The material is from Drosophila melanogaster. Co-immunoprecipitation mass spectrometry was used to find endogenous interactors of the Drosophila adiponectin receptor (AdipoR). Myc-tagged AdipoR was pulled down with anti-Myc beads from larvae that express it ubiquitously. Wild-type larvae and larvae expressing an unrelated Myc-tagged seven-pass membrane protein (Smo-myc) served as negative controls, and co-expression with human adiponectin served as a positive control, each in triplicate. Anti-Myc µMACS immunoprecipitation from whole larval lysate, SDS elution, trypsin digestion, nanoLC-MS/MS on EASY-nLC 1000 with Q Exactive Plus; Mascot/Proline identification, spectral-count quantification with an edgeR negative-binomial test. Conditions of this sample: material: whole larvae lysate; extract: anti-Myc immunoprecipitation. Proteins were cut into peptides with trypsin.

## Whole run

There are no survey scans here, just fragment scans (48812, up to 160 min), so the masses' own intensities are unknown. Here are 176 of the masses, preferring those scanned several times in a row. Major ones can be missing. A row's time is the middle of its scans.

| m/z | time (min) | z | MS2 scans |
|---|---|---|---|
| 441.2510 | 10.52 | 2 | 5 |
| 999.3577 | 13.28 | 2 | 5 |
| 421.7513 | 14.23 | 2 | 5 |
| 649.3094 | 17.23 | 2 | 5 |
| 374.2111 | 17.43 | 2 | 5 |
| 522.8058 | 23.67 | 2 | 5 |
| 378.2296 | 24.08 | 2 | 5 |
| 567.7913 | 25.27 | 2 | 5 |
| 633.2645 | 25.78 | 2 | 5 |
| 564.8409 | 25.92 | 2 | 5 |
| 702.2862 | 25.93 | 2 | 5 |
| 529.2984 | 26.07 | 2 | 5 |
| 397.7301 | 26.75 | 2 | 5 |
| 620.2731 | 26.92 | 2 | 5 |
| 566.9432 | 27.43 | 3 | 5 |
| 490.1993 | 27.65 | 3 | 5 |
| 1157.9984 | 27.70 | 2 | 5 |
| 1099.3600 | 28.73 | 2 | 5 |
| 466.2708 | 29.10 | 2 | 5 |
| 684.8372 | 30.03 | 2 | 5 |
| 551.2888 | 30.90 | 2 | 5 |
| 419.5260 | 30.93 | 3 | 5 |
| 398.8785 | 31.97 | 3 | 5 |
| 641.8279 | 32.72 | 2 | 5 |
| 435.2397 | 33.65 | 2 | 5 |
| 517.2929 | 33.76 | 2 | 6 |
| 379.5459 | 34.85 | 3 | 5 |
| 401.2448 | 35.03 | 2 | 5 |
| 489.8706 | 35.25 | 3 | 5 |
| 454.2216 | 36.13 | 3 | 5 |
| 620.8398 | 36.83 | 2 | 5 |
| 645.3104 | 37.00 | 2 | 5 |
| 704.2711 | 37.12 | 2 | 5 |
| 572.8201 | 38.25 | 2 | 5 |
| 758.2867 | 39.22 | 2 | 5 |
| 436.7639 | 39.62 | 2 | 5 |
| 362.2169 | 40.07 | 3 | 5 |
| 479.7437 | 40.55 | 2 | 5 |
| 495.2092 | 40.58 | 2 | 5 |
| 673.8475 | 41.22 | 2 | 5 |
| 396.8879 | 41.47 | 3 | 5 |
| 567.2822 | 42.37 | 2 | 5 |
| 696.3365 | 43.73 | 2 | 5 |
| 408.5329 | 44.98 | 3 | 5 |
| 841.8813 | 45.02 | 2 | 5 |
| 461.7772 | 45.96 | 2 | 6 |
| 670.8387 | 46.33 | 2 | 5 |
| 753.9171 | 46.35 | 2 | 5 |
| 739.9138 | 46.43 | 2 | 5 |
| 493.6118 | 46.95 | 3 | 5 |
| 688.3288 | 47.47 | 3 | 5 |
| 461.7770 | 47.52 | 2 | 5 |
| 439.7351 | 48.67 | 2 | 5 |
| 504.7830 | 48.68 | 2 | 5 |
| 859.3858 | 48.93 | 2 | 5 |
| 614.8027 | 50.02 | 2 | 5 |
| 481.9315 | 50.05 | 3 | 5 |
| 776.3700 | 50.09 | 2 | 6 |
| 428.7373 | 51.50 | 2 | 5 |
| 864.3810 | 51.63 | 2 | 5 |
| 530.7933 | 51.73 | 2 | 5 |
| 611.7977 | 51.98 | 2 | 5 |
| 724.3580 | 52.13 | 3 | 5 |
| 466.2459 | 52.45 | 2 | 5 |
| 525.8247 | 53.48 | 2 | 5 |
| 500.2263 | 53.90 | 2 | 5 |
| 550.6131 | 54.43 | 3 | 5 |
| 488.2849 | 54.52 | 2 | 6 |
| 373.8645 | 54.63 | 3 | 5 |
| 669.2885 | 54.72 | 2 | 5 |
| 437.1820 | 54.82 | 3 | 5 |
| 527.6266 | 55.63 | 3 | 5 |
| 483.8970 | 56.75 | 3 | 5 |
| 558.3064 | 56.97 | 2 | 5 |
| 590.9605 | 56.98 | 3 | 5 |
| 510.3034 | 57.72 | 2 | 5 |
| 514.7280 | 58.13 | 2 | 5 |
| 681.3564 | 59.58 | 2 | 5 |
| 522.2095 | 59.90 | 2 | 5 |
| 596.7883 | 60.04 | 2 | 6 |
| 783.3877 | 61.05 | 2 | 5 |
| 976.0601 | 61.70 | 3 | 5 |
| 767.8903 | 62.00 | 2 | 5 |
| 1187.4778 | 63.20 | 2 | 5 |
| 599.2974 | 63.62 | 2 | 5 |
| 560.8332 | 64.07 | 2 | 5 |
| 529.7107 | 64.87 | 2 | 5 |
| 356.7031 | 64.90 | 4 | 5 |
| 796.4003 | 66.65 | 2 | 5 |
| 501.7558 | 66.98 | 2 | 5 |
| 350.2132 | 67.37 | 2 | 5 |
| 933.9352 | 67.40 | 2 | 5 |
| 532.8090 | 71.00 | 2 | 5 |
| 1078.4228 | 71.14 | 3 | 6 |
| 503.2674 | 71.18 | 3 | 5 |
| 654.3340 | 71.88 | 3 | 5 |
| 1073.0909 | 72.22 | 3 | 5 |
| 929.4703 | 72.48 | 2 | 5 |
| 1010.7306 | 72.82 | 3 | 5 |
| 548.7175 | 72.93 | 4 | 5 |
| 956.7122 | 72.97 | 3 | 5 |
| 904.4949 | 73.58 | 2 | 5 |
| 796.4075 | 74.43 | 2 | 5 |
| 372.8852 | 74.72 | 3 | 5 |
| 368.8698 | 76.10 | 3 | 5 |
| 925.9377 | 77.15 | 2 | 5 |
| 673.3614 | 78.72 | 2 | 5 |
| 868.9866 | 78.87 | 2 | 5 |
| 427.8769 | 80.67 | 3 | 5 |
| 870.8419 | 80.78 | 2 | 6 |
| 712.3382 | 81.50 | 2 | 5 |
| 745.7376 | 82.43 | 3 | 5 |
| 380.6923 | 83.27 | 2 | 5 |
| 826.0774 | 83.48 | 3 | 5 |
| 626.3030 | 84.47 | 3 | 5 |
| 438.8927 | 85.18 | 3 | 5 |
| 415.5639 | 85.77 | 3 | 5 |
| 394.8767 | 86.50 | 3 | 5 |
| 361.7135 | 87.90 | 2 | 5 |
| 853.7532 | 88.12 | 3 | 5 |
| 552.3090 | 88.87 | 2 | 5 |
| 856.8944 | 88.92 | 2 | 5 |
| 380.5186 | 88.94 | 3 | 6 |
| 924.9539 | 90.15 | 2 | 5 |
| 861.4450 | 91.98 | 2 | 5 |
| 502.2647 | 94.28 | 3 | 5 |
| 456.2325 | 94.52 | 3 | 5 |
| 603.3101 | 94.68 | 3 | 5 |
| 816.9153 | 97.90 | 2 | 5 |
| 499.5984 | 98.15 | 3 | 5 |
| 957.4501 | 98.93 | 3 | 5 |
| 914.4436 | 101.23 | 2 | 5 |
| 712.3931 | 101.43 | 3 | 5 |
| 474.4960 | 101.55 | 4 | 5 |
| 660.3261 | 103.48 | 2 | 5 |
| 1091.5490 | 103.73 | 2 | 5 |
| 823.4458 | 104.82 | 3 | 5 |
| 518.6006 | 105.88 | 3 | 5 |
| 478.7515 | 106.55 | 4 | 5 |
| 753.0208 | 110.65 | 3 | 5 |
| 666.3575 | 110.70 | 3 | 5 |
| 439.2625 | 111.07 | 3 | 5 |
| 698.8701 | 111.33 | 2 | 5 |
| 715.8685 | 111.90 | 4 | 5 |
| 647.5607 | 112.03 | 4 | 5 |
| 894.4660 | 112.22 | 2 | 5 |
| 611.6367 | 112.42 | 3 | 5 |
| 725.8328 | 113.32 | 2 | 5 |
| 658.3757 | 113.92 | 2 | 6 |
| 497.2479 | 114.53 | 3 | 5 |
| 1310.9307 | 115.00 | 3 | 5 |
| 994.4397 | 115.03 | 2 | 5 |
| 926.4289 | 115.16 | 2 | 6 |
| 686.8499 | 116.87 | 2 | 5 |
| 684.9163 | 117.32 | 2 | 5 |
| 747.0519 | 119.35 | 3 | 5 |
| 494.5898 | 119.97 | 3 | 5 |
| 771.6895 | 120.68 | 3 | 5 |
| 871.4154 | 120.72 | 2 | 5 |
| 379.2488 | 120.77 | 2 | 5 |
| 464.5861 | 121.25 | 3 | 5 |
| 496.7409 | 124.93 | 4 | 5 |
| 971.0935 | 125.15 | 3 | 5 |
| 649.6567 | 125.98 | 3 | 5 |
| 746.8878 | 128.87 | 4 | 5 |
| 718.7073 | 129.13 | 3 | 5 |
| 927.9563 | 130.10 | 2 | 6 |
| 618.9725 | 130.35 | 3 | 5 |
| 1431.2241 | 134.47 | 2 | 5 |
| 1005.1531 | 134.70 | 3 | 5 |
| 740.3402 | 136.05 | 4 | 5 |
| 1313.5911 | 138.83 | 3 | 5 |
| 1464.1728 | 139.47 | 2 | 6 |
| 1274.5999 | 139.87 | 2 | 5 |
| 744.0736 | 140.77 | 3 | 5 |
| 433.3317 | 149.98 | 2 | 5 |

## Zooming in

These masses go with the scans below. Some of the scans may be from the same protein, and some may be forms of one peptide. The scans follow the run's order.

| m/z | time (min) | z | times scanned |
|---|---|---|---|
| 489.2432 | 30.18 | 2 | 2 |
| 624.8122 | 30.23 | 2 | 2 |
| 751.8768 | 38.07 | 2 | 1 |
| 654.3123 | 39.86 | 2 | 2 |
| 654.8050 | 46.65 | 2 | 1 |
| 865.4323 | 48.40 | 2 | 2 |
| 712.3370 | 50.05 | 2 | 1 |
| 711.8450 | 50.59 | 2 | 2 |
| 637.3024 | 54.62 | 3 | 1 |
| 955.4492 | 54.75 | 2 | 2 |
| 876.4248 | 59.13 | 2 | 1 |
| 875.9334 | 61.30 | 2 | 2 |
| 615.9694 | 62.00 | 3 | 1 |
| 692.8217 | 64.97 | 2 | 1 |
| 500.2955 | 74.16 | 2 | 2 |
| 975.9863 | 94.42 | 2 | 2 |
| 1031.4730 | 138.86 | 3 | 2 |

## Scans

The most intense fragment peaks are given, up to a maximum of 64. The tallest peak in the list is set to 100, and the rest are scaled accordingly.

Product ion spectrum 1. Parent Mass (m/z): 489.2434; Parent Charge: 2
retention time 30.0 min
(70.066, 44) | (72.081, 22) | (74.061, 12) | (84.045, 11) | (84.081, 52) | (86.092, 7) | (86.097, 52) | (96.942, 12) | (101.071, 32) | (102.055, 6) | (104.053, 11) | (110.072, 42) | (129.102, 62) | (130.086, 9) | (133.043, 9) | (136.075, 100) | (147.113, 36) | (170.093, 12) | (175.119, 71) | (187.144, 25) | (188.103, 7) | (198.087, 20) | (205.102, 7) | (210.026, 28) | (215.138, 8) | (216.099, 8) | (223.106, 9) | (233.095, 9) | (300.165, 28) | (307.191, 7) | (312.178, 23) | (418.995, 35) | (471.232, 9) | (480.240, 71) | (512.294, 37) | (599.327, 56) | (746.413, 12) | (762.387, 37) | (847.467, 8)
Interpreted peaks: 175.119 is y(1) +R, 312.178 is y(2) +H, 512.294 is y(4) +SI, 599.327 is y(5) +S, 300.165 is y(5)^2, 762.387 is y(6) +Y, 216.099 is b(2) +QS, 198.087 is b(2)-18, 101.071 is a(1), 188.103 is a(2), 480.240 is parent-18^2, 84.045 is imm Q-17, 86.097 is imm L/I, 110.072 is imm H, 136.075 is imm Y
Sequence: QSYSSIHR
Conf.: 99%
Protein: SAXO downstream of blistered (Sdb, A1Z9M5)

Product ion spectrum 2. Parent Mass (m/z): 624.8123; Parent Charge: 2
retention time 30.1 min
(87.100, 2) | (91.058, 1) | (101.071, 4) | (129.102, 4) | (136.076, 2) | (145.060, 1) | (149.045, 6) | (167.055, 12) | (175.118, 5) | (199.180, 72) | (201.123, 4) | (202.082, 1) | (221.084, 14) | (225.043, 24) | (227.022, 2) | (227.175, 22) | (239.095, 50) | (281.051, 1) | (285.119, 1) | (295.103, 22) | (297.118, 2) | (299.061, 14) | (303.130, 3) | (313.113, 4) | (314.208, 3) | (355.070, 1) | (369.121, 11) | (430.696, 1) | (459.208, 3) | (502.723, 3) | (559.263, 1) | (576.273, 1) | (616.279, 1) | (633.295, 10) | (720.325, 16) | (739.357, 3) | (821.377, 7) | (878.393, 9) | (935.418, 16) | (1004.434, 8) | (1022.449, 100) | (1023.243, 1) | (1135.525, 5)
Interpreted peaks: 175.118 is y(1) +R, 576.273 is y(5), 633.295 is y(6) +G, 720.325 is y(7) +S, 821.377 is y(8) +T, 878.393 is y(9) +G, 935.418 is y(10) +G, 1022.449 is y(11) +S, 1135.525 is y(12) +I, 227.175 is b(2) +II, 314.208 is b(3) +S, 430.696 is y(9)-18^2, 459.208 is y(10)-18^2, 1004.434 is y(11)-18, 502.723 is y(11)-18^2, 559.263 is y(12)-18^2, 199.180 is a(2), 145.060 is int. SG, 201.123 is int. IS, 202.082 is int. SN, 303.130 is int. SGGT
Sequence: IISGGTSGSNAER
Conf.: 99%
Protein: SAXO downstream of blistered (Sdb, A1Z9M5)

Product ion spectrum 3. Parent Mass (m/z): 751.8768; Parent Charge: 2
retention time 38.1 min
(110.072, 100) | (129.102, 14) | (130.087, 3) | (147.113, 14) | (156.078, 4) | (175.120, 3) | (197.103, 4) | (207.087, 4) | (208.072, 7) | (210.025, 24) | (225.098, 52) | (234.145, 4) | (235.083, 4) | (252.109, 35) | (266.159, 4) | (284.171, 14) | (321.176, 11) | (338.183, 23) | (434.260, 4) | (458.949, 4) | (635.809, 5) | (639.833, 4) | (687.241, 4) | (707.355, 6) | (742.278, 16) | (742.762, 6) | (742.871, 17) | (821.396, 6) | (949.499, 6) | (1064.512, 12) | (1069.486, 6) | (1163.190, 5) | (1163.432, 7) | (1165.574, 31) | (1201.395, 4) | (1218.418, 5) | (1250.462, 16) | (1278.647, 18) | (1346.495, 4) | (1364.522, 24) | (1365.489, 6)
Interpreted peaks: 147.113 is y(1) +K, 234.145 is y(2) +S, 321.176 is y(3) +S, 434.260 is y(4) +I, 707.355 is y(7) +TGD, 821.396 is y(8) +N, 949.499 is y(9) +K, 1064.512 is y(10) +D, 1165.574 is y(11) +T, 1278.647 is y(12) +L, 639.833 is y(12)^2, 225.098 is b(2) +SH, 338.183 is b(3) +L, 1069.486 is b(10), 129.102 is y(1)-18, 130.087 is y(1)-17, 207.087 is b(2)-18, 197.103 is a(2), 742.871 is parent-18^2, 110.072 is imm H
Sequence: SHLTDKNTGDISSK
Conf.: 99%
Protein: SAXO downstream of blistered (Sdb, A1Z9M5)

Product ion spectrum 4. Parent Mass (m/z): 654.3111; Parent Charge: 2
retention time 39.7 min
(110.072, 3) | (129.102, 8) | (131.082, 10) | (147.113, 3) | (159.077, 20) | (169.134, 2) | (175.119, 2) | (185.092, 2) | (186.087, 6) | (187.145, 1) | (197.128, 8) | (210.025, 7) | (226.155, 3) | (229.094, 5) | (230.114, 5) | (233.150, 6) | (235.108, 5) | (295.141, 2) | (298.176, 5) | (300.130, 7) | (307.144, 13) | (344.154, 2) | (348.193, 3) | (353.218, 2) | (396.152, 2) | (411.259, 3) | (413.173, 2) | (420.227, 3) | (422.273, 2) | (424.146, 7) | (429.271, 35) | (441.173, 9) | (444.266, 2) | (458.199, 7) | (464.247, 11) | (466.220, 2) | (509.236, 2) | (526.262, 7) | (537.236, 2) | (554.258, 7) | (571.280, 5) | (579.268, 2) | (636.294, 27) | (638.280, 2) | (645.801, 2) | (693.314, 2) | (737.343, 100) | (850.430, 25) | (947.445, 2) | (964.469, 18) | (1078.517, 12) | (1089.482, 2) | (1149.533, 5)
Interpreted peaks: 175.119 is y(1) +R, 464.247 is y(4) +TTS, 579.268 is y(5) +D, 636.294 is y(6) +G, 737.343 is y(7) +T, 850.430 is y(8) +I, 964.469 is y(9) +N, 1078.517 is y(10) +N, 159.077 is b(2) +SA, 230.114 is b(3) +A, 344.154 is b(4) +N, 458.199 is b(5) +N, 571.280 is b(6) +I, 947.445 is y(9)-17, 441.173 is b(5)-17, 554.258 is b(6)-17, 131.082 is a(2), 645.801 is parent-17^2, 186.087 is int. AN, 229.094 is int. NN, 300.130 is int. ANN
Sequence: SAANNITGDTTSR
Conf.: 99%
Protein: SAXO downstream of blistered (Sdb, A1Z9M5)

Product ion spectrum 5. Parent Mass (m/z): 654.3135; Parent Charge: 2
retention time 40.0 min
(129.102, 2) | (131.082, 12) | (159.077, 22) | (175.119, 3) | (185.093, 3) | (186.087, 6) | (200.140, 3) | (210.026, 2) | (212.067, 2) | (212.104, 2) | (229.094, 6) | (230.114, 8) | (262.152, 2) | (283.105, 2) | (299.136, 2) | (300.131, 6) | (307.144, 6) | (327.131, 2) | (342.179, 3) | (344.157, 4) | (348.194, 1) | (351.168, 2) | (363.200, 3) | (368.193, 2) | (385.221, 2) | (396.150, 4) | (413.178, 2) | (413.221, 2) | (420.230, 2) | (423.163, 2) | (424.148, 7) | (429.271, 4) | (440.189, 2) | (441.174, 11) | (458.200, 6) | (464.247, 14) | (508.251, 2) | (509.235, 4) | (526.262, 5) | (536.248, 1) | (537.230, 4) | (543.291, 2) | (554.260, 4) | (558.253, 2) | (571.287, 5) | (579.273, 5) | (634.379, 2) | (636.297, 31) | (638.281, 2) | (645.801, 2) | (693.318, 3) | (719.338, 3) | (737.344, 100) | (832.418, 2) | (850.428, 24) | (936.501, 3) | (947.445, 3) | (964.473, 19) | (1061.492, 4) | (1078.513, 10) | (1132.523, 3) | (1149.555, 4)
The same precursor as scan 4 and at about the same time. Shared peaks include scan 4's y(1), y(4), y(5), y(6), y(7), y(8), y(9) and y(10).
Interpreted peaks: 175.119 is y(1) +R, 262.152 is y(2) +S, 363.200 is y(3) +T, 464.247 is y(4) +T, 579.273 is y(5) +D, 636.297 is y(6) +G, 737.344 is y(7) +T, 850.428 is y(8) +I, 964.473 is y(9) +N, 1078.513 is y(10) +N, 1149.555 is y(11) +A, 159.077 is b(2) +SA, 230.114 is b(3) +A, 344.157 is b(4) +N, 458.200 is b(5) +N, 571.287 is b(6) +I, 719.338 is y(7)-18, 832.418 is y(8)-18, 947.445 is y(9)-17, 1061.492 is y(10)-17, 1132.523 is y(11)-17, 212.104 is b(3)-18, 327.131 is b(4)-17, 440.189 is b(5)-18, 441.174 is b(5)-17, 554.260 is b(6)-17, 131.082 is a(2), 543.291 is a(6), 645.801 is parent-17^2, 186.087 is int. AN, 229.094 is int. NN, 300.131 is int. ANN, 342.179 is int. NNI
Sequence: SAANNITGDTTSR
Conf.: 99%
Protein: SAXO downstream of blistered (Sdb, A1Z9M5)

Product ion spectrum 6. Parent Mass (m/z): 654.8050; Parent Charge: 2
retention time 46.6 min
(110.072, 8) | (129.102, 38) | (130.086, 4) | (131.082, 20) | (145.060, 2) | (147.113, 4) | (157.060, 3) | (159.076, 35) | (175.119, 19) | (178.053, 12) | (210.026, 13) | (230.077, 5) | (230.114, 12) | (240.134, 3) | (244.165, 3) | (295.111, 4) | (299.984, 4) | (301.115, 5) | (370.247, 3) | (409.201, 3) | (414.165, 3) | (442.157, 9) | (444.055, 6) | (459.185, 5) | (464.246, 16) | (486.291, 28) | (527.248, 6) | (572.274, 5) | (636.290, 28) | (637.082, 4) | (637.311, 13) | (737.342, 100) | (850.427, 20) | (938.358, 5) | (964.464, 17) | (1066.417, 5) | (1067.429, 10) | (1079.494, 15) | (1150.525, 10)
Against scan 5, this peptide measures about 0.98 Da heavier. Recurring here: that scan's b(2), b(3), y(1), y(4), y(6), y(7), y(8) and y(9). Shifted by that mass: that scan's b(5) to 459.185, b(6) to 572.274, y(10) to 1079.494, y(11) to 1150.525.
Interpreted peaks: 175.119 is y(1) +R, 464.246 is y(4) +TTS, 636.290 is y(6) +GD, 737.342 is y(7) +T, 850.427 is y(8) +I, 964.464 is y(9) +N, 1079.494 is y(10) +N[Deamidated], 1150.525 is y(11) +A, 159.076 is b(2) +SA, 230.114 is b(3) +A, 459.185 is b(5) +N[Deamidated]N, 572.274 is b(6) +I, 442.157 is b(5)-17, 131.082 is a(2), 230.077 is int. N[Deamidated]N, 301.115 is int. AN[Deamidated]N
Sequence: SAAN[Deamidated]NITGDTTSR
Conf.: 95%
Protein: SAXO downstream of blistered (Sdb, A1Z9M5)

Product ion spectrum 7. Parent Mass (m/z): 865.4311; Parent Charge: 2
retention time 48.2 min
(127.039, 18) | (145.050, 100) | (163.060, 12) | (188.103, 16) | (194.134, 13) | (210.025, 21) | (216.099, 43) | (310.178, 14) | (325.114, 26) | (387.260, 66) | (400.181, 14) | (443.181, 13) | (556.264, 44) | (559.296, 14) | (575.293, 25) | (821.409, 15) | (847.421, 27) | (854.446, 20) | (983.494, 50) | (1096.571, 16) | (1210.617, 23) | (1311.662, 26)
Interpreted peaks: 854.446 is y(7), 983.494 is y(8) +E, 1096.571 is y(9) +I, 1210.617 is y(10) +N, 1311.662 is y(11) +T, 216.099 is b(2) +NT, 400.181 is b(4)-18, 188.103 is a(2)
Sequence: NTTTTNIENTQNIHK with an M+1 precursor
Conf.: 90%
Protein: SAXO downstream of blistered (Sdb, A1Z9M5)

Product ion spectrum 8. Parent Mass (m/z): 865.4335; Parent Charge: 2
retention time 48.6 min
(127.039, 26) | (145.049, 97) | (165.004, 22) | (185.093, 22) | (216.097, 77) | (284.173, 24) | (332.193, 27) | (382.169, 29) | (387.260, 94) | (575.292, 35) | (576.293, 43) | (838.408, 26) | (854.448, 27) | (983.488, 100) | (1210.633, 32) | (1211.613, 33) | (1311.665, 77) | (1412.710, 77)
Interpreted peaks: 284.173 is y(2) +HK, 854.448 is y(7), 983.488 is y(8) +E, 1311.665 is y(11) +TNI, 1412.710 is y(12) +T, 216.097 is b(2) +NT
Sequence: NTTTTNIENTQNIHK with an M+1 precursor
Conf.: 99%
Protein: SAXO downstream of blistered (Sdb, A1Z9M5)

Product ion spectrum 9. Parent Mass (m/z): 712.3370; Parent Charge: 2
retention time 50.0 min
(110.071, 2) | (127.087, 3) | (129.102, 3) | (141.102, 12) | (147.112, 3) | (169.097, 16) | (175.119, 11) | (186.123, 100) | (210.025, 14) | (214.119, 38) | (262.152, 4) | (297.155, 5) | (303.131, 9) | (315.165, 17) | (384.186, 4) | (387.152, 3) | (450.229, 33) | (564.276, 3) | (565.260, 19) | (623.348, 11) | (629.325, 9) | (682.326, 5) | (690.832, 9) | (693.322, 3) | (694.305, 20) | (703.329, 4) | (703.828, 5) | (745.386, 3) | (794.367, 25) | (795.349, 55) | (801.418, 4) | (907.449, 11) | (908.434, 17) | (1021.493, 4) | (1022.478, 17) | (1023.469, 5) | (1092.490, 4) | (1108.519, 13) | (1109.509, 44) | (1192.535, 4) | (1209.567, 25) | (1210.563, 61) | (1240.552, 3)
Interpreted peaks: 175.119 is y(1) +R, 262.152 is y(2) +S, 450.229 is y(4) +ST, 565.260 is y(5) +N[Deamidated], 694.305 is y(6) +E, 795.349 is y(7) +T, 908.434 is y(8) +I, 1022.478 is y(9) +N, 1109.509 is y(10) +S, 1210.563 is y(11) +T, 214.119 is b(2) +NV, 315.165 is b(3) +T, 629.325 is b(6) +SNI, 1092.490 is y(10)-17, 1192.535 is y(11)-18, 297.155 is b(3)-18, 384.186 is b(4)-18, 186.123 is a(2), 703.329 is parent-18^2, 703.828 is parent-17^2, 303.131 is int. TSN
Sequence: NVTSNITEN[Deamidated]STSR
Conf.: 98%
Protein: SAXO downstream of blistered (Sdb, A1Z9M5)

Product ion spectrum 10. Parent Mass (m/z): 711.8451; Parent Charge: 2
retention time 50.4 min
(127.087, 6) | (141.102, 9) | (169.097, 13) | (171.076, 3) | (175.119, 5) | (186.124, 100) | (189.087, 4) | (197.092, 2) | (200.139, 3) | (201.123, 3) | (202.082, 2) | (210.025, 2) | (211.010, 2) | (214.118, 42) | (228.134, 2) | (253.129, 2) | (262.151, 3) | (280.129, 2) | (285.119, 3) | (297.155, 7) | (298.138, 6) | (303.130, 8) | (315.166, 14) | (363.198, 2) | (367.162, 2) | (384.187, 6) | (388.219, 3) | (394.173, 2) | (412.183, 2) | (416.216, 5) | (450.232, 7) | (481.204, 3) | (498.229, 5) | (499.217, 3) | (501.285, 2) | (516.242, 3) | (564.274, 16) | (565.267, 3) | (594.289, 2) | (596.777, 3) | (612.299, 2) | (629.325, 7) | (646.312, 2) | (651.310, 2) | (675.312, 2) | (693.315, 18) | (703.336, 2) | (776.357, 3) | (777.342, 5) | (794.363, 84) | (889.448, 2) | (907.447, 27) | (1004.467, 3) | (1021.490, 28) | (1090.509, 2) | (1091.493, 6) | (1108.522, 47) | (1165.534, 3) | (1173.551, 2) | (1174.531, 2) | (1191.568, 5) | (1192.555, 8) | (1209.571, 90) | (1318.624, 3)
Relative to scan 9, this peptide measures about 0.98 Da lighter. The peaks in common include scan 9's b(2), b(3), b(6), y(1), y(2) and y(4). Moved by the same mass: scan 9's y(5) to 564.274, y(6) to 693.315, y(7) to 794.363, y(8) to 907.447, y(9) to 1021.490.
Interpreted peaks: 175.119 is y(1) +R, 262.151 is y(2) +S, 363.198 is y(3) +T, 450.232 is y(4) +S, 564.274 is y(5) +N, 693.315 is y(6) +E, 794.363 is y(7) +T, 907.447 is y(8) +I, 1021.490 is y(9) +N, 1108.522 is y(10) +S, 1209.571 is y(11) +T, 214.118 is b(2) +NV, 315.166 is b(3) +T, 516.242 is b(5) +SN, 629.325 is b(6) +I, 675.312 is y(6)-18, 776.357 is y(7)-18, 777.342 is y(7)-17, 1004.467 is y(9)-17, 1090.509 is y(10)-18, 1091.493 is y(10)-17, 1191.568 is y(11)-18, 596.777 is y(11)-17^2, 646.312 is y(12)-17^2, 197.092 is b(2)-17, 297.155 is b(3)-18, 298.138 is b(3)-17, 384.187 is b(4)-18, 498.229 is b(5)-18, 499.217 is b(5)-17, 612.299 is b(6)-17, 186.124 is a(2), 703.336 is parent-17^2, 171.076 is int. TS-18, 189.087 is int. TS, 200.139 is int. NI-28, 201.123 is int. VT, 202.082 is int. SN, 228.134 is int. NI, 285.119 is int. TSN-18, 303.130 is int. TSN, 416.216 is int. TSNI
Sequence: NVTSNITENSTSR
Conf.: 99%
Protein: SAXO downstream of blistered (Sdb, A1Z9M5)

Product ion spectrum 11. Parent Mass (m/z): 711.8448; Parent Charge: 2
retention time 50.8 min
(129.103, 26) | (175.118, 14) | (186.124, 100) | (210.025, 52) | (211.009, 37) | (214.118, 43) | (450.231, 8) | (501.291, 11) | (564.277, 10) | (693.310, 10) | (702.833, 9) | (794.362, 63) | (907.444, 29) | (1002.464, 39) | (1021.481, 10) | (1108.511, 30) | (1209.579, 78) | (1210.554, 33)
The same precursor as scan 10 and at about the same time. The peaks in common include scan 10's y(4), y(5), y(6), y(7), y(8), y(9), y(10) and y(11).
Interpreted peaks: 175.118 is y(1) +R, 450.231 is y(4) +STS, 564.277 is y(5) +N, 693.310 is y(6) +E, 794.362 is y(7) +T, 907.444 is y(8) +I, 1021.481 is y(9) +N, 1108.511 is y(10) +S, 1209.579 is y(11) +T, 214.118 is b(2) +NV, 186.124 is a(2), 702.833 is parent-18^2
Sequence: NVTSNITENSTSR
Conf.: 99%
Protein: SAXO downstream of blistered (Sdb, A1Z9M5)

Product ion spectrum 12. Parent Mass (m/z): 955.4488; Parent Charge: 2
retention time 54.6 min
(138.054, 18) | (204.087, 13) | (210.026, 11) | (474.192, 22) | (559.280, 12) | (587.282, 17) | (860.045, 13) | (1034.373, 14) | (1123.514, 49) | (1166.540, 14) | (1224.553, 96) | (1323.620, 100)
Interpreted peaks: 1123.514 is y(11), 1224.553 is y(12) +T, 1323.620 is y(13) +V, 474.192 is b(5), 587.282 is b(6) +I, 559.280 is a(6)
Sequence: SSANNIVTGSTSSHMTTSK
Conf.: 60%
Protein: SAXO downstream of blistered (Sdb, A1Z9M5), if the peptide is right

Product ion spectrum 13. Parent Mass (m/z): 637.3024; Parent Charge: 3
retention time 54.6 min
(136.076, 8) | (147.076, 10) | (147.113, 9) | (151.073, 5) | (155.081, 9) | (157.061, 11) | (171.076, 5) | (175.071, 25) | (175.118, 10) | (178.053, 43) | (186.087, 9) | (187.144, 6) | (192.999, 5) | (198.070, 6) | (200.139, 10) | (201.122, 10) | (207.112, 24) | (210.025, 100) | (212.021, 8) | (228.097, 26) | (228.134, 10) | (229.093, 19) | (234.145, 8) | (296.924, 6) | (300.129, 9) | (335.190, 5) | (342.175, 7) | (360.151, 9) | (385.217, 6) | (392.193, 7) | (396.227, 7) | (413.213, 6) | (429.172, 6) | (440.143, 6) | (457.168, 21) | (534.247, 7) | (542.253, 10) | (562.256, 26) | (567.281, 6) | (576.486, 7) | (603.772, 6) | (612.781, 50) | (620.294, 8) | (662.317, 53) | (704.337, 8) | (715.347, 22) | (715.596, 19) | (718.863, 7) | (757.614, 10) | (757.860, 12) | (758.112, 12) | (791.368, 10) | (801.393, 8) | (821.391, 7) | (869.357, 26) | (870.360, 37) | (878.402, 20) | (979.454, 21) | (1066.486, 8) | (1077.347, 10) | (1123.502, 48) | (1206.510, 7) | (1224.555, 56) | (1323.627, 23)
Interpreted peaks: 147.113 is y(1) +K, 234.145 is y(2) +S, 335.190 is y(3) +T, 567.281 is y(5) +MT, 704.337 is y(6) +H, 791.368 is y(7) +S, 878.402 is y(8) +S, 979.454 is y(9) +T, 1066.486 is y(10) +S, 1123.502 is y(11) +G, 562.256 is y(11)^2, 1224.555 is y(12) +T, 612.781 is y(12)^2, 1323.627 is y(13) +V, 662.317 is y(13)^2, 718.863 is y(14)^2 +I, 175.071 is b(2) +SS, 360.151 is b(4) +AN, 603.772 is y(12)-18^2, 157.061 is b(2)-18, 228.097 is b(3)-18, 457.168 is b(5)-17, 147.076 is a(2), 186.087 is int. AN, 200.139 is int. NI-28, 201.122 is int. VT, 228.134 is int. NI, 229.093 is int. NN, 300.129 is int. ANN, 342.175 is int. NNI, 413.213 is int. ANNI
Sequence: SSANNIVTGSTSSHMTTSK
Conf.: 99%
Protein: SAXO downstream of blistered (Sdb, A1Z9M5)

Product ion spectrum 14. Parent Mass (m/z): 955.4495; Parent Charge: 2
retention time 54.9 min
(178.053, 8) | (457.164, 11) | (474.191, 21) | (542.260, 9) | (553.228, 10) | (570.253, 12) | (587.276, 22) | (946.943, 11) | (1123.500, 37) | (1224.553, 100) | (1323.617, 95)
The same neutral mass as scan 13, in a different charge state and at about the same time. Recurring here: that scan's y(11), y(12) and y(13).
Interpreted peaks: 1123.500 is y(11), 1224.553 is y(12) +T, 1323.617 is y(13) +V, 474.191 is b(5), 587.276 is b(6) +I, 457.164 is b(5)-17, 570.253 is b(6)-17
Sequence: SSANNIVTGSTSSHMTTSK
Conf.: 60%
Protein: SAXO downstream of blistered (Sdb, A1Z9M5), if the peptide is right

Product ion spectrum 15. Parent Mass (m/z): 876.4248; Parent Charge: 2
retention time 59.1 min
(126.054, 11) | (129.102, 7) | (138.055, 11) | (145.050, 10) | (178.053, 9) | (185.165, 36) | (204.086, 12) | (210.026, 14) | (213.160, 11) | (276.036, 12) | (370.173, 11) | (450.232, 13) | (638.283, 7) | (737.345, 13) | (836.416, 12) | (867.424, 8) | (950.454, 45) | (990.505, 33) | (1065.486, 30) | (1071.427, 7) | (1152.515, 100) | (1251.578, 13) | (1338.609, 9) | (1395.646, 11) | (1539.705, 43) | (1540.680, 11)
Interpreted peaks: 450.232 is y(4), 737.345 is y(7) +TGE, 836.416 is y(8) +V, 950.454 is y(9) +N, 1065.486 is y(10) +N[Deamidated], 1152.515 is y(11) +S, 1251.578 is y(12) +V, 1338.609 is y(13) +S, 1395.646 is y(14) +G, 1539.705 is y(16) +SG, 213.160 is b(2) +VI, 185.165 is a(2), 867.424 is parent-18^2
Sequence: VISGGSVSN[Deamidated]NVTGETSSR
Conf.: 95%
Protein: SAXO downstream of blistered (Sdb, A1Z9M5)

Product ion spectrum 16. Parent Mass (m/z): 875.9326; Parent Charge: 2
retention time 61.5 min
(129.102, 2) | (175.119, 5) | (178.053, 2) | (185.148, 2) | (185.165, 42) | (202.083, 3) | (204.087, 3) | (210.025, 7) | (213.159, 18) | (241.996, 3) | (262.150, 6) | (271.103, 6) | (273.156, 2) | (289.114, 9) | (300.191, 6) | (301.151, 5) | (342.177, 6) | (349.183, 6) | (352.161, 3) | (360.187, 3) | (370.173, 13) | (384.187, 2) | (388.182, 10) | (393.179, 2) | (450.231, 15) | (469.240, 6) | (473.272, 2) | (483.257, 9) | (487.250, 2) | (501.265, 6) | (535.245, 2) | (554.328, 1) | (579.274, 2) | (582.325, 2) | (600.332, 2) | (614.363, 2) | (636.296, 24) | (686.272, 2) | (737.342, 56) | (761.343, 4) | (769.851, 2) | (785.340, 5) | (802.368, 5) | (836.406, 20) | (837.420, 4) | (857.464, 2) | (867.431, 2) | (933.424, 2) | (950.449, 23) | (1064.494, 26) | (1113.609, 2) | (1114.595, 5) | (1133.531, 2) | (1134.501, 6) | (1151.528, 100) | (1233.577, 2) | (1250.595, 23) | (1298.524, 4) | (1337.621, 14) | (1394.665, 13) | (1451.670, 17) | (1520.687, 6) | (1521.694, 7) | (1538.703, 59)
Compared with scan 15, the neutral mass is about 0.98 Da lighter. Shared peaks include scan 15's b(2), y(4), y(7), y(8) and y(9). Moved by the same mass: that scan's y(10) to 1064.494, y(11) to 1151.528, y(12) to 1250.595, y(13) to 1337.621, y(16) to 1538.703.
Interpreted peaks: 175.119 is y(1) +R, 262.150 is y(2) +S, 349.183 is y(3) +S, 450.231 is y(4) +T, 579.274 is y(5) +E, 636.296 is y(6) +G, 737.342 is y(7) +T, 836.406 is y(8) +V, 950.449 is y(9) +N, 1064.494 is y(10) +N, 1151.528 is y(11) +S, 1250.595 is y(12) +V, 1337.621 is y(13) +S, 1451.670 is y(15) +GG, 1538.703 is y(16) +S, 769.851 is y(16)^2, 213.159 is b(2) +VI, 300.191 is b(3) +S, 501.265 is b(6) +GGS, 600.332 is b(7) +V, 933.424 is y(9)-17, 1134.501 is y(11)-17, 1233.577 is y(12)-17, 1520.687 is y(16)-18, 761.343 is y(16)-17^2, 483.257 is b(6)-18, 582.325 is b(7)-18, 185.165 is a(2), 473.272 is a(6), 202.083 is int. SN, 289.114 is int. SGGS, 301.151 is int. VSN, 388.182 is int. SVSN, 1521.694 is y(16)-18 M+1
Sequence: VISGGSVSNNVTGETSSR
Conf.: 99%
Protein: SAXO downstream of blistered (Sdb, A1Z9M5)

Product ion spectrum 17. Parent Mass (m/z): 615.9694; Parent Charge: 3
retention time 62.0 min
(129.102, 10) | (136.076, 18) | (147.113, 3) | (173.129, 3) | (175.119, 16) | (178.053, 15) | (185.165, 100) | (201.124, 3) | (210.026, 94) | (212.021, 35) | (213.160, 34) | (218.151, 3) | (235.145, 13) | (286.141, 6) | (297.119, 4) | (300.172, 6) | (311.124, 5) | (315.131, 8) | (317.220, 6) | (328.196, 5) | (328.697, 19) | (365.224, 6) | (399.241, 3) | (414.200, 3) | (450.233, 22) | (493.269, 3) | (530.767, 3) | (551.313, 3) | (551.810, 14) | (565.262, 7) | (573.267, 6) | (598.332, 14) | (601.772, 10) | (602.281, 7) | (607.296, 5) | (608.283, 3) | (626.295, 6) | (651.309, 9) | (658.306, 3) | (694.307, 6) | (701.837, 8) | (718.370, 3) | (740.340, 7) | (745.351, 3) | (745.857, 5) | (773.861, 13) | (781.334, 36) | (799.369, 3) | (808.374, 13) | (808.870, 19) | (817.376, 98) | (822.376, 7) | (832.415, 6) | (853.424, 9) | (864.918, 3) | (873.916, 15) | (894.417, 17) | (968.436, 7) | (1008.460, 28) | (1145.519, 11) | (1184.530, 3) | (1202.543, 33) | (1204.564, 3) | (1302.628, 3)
Interpreted peaks: 175.119 is y(1) +R, 450.233 is y(4) +STS, 565.262 is y(5) +D, 694.307 is y(6) +E, 781.334 is y(7) +S, 894.417 is y(8) +I, 1008.460 is y(9) +N, 1145.519 is y(10) +H, 573.267 is y(10)^2, 1202.543 is y(11) +G, 601.772 is y(11)^2, 651.309 is y(12)^2 +V, 701.837 is y(13)^2 +T, 745.351 is y(14)^2 +S, 773.861 is y(15)^2 +G, 817.376 is y(16)^2 +S, 873.916 is y(17)^2 +L, 213.160 is b(2) +VL, 1184.530 is y(11)-18, 808.374 is y(16)-18^2, 808.870 is y(16)-17^2, 864.918 is y(17)-18^2, 185.165 is a(2), 173.129 is int. LS-28, 201.124 is int. LS
Sequence: VLSGSTVGHNISEDSTSR
Conf.: 99%
Protein: SAXO downstream of blistered (Sdb, A1Z9M5)

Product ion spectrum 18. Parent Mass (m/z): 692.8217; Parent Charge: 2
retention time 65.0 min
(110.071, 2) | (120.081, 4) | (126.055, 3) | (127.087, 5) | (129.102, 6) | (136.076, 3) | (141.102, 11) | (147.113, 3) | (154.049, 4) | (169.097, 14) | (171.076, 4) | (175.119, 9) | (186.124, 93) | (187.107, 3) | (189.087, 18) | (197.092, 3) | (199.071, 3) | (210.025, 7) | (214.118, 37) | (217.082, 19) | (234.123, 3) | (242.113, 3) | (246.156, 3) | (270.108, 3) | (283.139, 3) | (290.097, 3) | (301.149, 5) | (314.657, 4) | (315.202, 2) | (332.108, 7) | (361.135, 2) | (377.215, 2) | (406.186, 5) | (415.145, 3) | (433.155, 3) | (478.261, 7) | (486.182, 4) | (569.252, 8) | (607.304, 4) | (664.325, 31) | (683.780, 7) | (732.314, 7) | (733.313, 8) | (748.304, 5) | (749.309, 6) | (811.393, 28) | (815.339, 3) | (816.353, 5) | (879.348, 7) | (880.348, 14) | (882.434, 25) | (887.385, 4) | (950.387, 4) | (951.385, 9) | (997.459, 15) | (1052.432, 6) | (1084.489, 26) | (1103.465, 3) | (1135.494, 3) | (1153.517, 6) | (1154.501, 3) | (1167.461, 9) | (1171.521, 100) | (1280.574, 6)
Interpreted peaks: 175.119 is y(1) +R, 377.215 is y(3) +TT, 478.261 is y(4) +T, 607.304 is y(5) +E, 664.325 is y(6) +G, 811.393 is y(7) +F, 882.434 is y(8) +A, 997.459 is y(9) +D, 1084.489 is y(10) +S, 1171.521 is y(11) +S, 214.118 is b(2) +NV, 301.149 is b(3) +S, 1153.517 is y(11)-18, 1154.501 is y(11)-17, 197.092 is b(2)-17, 283.139 is b(3)-18, 486.182 is b(5)-17, 186.124 is a(2), 169.097 is int. VS-18, 187.107 is int. VS, 290.097 is int. SSD, 361.135 is int. SSDA, 120.081 is imm F
Sequence: NVSSDAFGETTTR
Conf.: 99%
Protein: SAXO downstream of blistered (Sdb, A1Z9M5)

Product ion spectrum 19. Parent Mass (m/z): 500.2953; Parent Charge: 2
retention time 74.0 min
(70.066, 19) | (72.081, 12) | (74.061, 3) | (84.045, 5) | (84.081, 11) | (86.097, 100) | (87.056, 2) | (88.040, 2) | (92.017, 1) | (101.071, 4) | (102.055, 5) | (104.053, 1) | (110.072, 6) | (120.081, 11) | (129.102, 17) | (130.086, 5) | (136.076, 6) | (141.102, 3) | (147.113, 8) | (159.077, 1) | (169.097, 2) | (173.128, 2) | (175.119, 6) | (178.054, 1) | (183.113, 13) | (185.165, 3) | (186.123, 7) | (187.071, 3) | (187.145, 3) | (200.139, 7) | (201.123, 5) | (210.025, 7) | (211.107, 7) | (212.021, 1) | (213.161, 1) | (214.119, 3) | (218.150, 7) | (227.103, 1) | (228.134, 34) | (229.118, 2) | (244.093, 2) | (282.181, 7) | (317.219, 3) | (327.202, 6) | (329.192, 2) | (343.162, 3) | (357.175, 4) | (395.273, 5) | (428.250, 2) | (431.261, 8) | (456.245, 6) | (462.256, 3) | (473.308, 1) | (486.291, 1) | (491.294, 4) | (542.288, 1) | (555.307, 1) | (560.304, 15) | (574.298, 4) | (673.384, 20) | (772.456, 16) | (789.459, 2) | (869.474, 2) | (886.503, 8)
Interpreted peaks: 147.113 is y(1) +K, 218.150 is y(2) +A, 317.219 is y(3) +V, 431.261 is y(4) +N, 560.304 is y(5) +E, 673.384 is y(6) +I, 772.456 is y(7) +V, 886.503 is y(8) +N, 228.134 is b(2) +IN, 327.202 is b(3) +V, 129.102 is y(1)-18, 130.086 is y(1)-17, 201.123 is y(2)-17, 542.288 is y(5)-18, 869.474 is y(8)-17, 211.107 is b(2)-17, 200.139 is a(2), 491.294 is parent-18^2, 185.165 is int. VI-28, 186.123 is int. NV-28, 213.161 is int. VI, 214.119 is int. NV, 244.093 is int. EN, 343.162 is int. ENV, 357.175 is int. IEN, 456.245 is int. NVIE, 72.081 is imm V, 84.045 is imm E-18, 84.081 is imm K-17, 86.097 is imm L/I, 87.056 is imm N, 102.055 is imm E
Sequence: INVIENVAK
Conf.: 99%
Protein: SAXO downstream of blistered (Sdb, A1Z9M5)

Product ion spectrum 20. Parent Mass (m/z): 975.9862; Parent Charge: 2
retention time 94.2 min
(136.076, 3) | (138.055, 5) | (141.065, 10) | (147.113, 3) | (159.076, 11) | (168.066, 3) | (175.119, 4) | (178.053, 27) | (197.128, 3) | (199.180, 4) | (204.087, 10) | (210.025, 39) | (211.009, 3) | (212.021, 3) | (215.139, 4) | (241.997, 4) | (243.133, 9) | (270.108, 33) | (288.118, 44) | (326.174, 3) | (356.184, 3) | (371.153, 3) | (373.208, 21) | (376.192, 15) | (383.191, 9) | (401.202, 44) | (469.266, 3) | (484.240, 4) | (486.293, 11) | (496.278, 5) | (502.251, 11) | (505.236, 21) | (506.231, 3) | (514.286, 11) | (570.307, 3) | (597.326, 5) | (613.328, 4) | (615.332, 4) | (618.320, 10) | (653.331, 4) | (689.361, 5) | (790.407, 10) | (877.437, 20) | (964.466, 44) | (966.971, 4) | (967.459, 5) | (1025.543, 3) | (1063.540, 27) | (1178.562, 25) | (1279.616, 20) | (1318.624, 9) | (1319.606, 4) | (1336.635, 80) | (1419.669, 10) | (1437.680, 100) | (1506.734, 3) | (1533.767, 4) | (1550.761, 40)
Interpreted peaks: 175.119 is y(1) +R, 376.192 is y(3) +SN, 505.236 is y(4) +E, 618.320 is y(5) +I, 689.361 is y(6) +A, 790.407 is y(7) +T, 877.437 is y(8) +S, 964.466 is y(9) +S, 1063.540 is y(10) +V, 1178.562 is y(11) +D, 1279.616 is y(12) +T, 1336.635 is y(13) +G, 1437.680 is y(14) +T, 1550.761 is y(15) +I, 159.076 is b(2) +GT, 288.118 is b(3) +E, 401.202 is b(4) +I, 514.286 is b(5) +I, 615.332 is b(6) +T, 1318.624 is y(13)-18, 1319.606 is y(13)-17, 1419.669 is y(14)-18, 141.065 is b(2)-18, 270.108 is b(3)-18, 383.191 is b(4)-18, 496.278 is b(5)-18, 597.326 is b(6)-18, 373.208 is a(4), 486.293 is a(5), 966.971 is parent-18^2, 967.459 is parent-17^2, 197.128 is int. IT-18, 215.139 is int. IT, 243.133 is int. EI
Sequence: GTEIITGTDVSSTAIESNR
Conf.: 99%
Protein: SAXO downstream of blistered (Sdb, A1Z9M5)

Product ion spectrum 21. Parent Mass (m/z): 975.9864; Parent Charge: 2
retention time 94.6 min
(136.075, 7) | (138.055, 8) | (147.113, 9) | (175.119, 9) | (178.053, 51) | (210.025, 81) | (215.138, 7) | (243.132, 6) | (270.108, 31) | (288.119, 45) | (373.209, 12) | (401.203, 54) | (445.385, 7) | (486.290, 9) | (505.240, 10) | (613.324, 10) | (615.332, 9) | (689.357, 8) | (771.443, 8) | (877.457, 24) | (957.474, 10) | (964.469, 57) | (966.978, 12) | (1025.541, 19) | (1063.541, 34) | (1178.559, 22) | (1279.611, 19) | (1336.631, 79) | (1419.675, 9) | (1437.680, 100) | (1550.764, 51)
The same precursor as scan 20 and at about the same time. Recurring here: scan 20's y(6), y(9), y(10), y(11), y(12), y(13), y(14) and y(15).
Interpreted peaks: 175.119 is y(1) +R, 505.240 is y(4) +ESN, 689.357 is y(6) +AI, 964.469 is y(9) +SST, 1063.541 is y(10) +V, 1178.559 is y(11) +D, 1279.611 is y(12) +T, 1336.631 is y(13) +G, 1437.680 is y(14) +T, 1550.764 is y(15) +I, 288.119 is b(3) +GTE, 401.203 is b(4) +I, 615.332 is b(6) +IT, 1419.675 is y(14)-18, 270.108 is b(3)-18, 373.209 is a(4), 966.978 is parent-18^2, 215.138 is int. IT, 243.132 is int. EI
Sequence: GTEIITGTDVSSTAIESNR
Conf.: 99%
Protein: SAXO downstream of blistered (Sdb, A1Z9M5)

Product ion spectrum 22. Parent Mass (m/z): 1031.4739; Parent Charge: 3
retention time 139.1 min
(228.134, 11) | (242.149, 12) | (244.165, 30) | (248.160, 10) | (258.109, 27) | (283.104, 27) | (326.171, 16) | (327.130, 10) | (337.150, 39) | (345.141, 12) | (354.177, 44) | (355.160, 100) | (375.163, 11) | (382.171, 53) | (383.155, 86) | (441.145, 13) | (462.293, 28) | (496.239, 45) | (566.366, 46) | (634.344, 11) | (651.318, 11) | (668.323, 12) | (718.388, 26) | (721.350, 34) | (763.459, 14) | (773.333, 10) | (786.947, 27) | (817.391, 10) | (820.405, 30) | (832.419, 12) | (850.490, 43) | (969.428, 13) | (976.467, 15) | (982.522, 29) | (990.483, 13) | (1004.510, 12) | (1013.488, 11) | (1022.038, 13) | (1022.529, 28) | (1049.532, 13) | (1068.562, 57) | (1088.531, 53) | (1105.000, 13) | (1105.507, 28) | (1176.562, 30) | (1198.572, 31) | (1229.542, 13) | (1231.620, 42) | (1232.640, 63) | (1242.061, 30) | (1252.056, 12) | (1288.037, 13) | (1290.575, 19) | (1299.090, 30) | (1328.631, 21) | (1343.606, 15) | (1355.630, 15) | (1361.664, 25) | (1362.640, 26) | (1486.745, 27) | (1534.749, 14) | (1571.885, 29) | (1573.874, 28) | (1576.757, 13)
Interpreted peaks: nothing assigned
Sequence: unassigned

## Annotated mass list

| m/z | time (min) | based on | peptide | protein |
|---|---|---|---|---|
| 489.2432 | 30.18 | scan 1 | QSYSSIHR | Sdb |
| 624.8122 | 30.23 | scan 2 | IISGGTSGSNAER | Sdb |
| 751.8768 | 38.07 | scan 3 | SHLTDKNTGDISSK | Sdb |
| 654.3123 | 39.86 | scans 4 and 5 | SAANNITGDTTSR | Sdb |
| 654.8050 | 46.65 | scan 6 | SAAN[Deamidated]NITGDTTSR | Sdb |
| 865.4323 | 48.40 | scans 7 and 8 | NTTTTNIENTQNIHK with an M+1 precursor | Sdb |
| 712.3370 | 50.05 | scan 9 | NVTSNITEN[Deamidated]STSR | Sdb |
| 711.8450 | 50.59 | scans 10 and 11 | NVTSNITENSTSR | Sdb |
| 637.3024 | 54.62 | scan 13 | SSANNIVTGSTSSHMTTSK | Sdb |
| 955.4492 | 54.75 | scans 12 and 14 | SSANNIVTGSTSSHMTTSK (uncertain) | Sdb, if the peptide is right |
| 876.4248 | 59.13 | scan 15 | VISGGSVSN[Deamidated]NVTGETSSR | Sdb |
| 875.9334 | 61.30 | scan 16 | VISGGSVSNNVTGETSSR | Sdb |
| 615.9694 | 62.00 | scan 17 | VLSGSTVGHNISEDSTSR | Sdb |
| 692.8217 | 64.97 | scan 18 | NVSSDAFGETTTR | Sdb |
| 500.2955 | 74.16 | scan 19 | INVIENVAK | Sdb |
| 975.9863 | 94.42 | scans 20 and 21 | GTEIITGTDVSSTAIESNR | Sdb |
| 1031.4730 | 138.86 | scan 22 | unknown | - |

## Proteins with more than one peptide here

- Scans 1, 2, 3, 4, 5, 6, 7, 8, 9, 10, 11, 13, 15, 16, 17, 18, 19, 20 and 21: 12 peptides of SAXO downstream of blistered (Sdb, A1Z9M5). These scans cover residues 3585-3608, 3622-3672, 3678-3690, 3696-3708, 3714-3744, 3751-3769, 3834-3841 and 3879-3891 of its 4012 residues. Scans 12 and 14 may belong here too.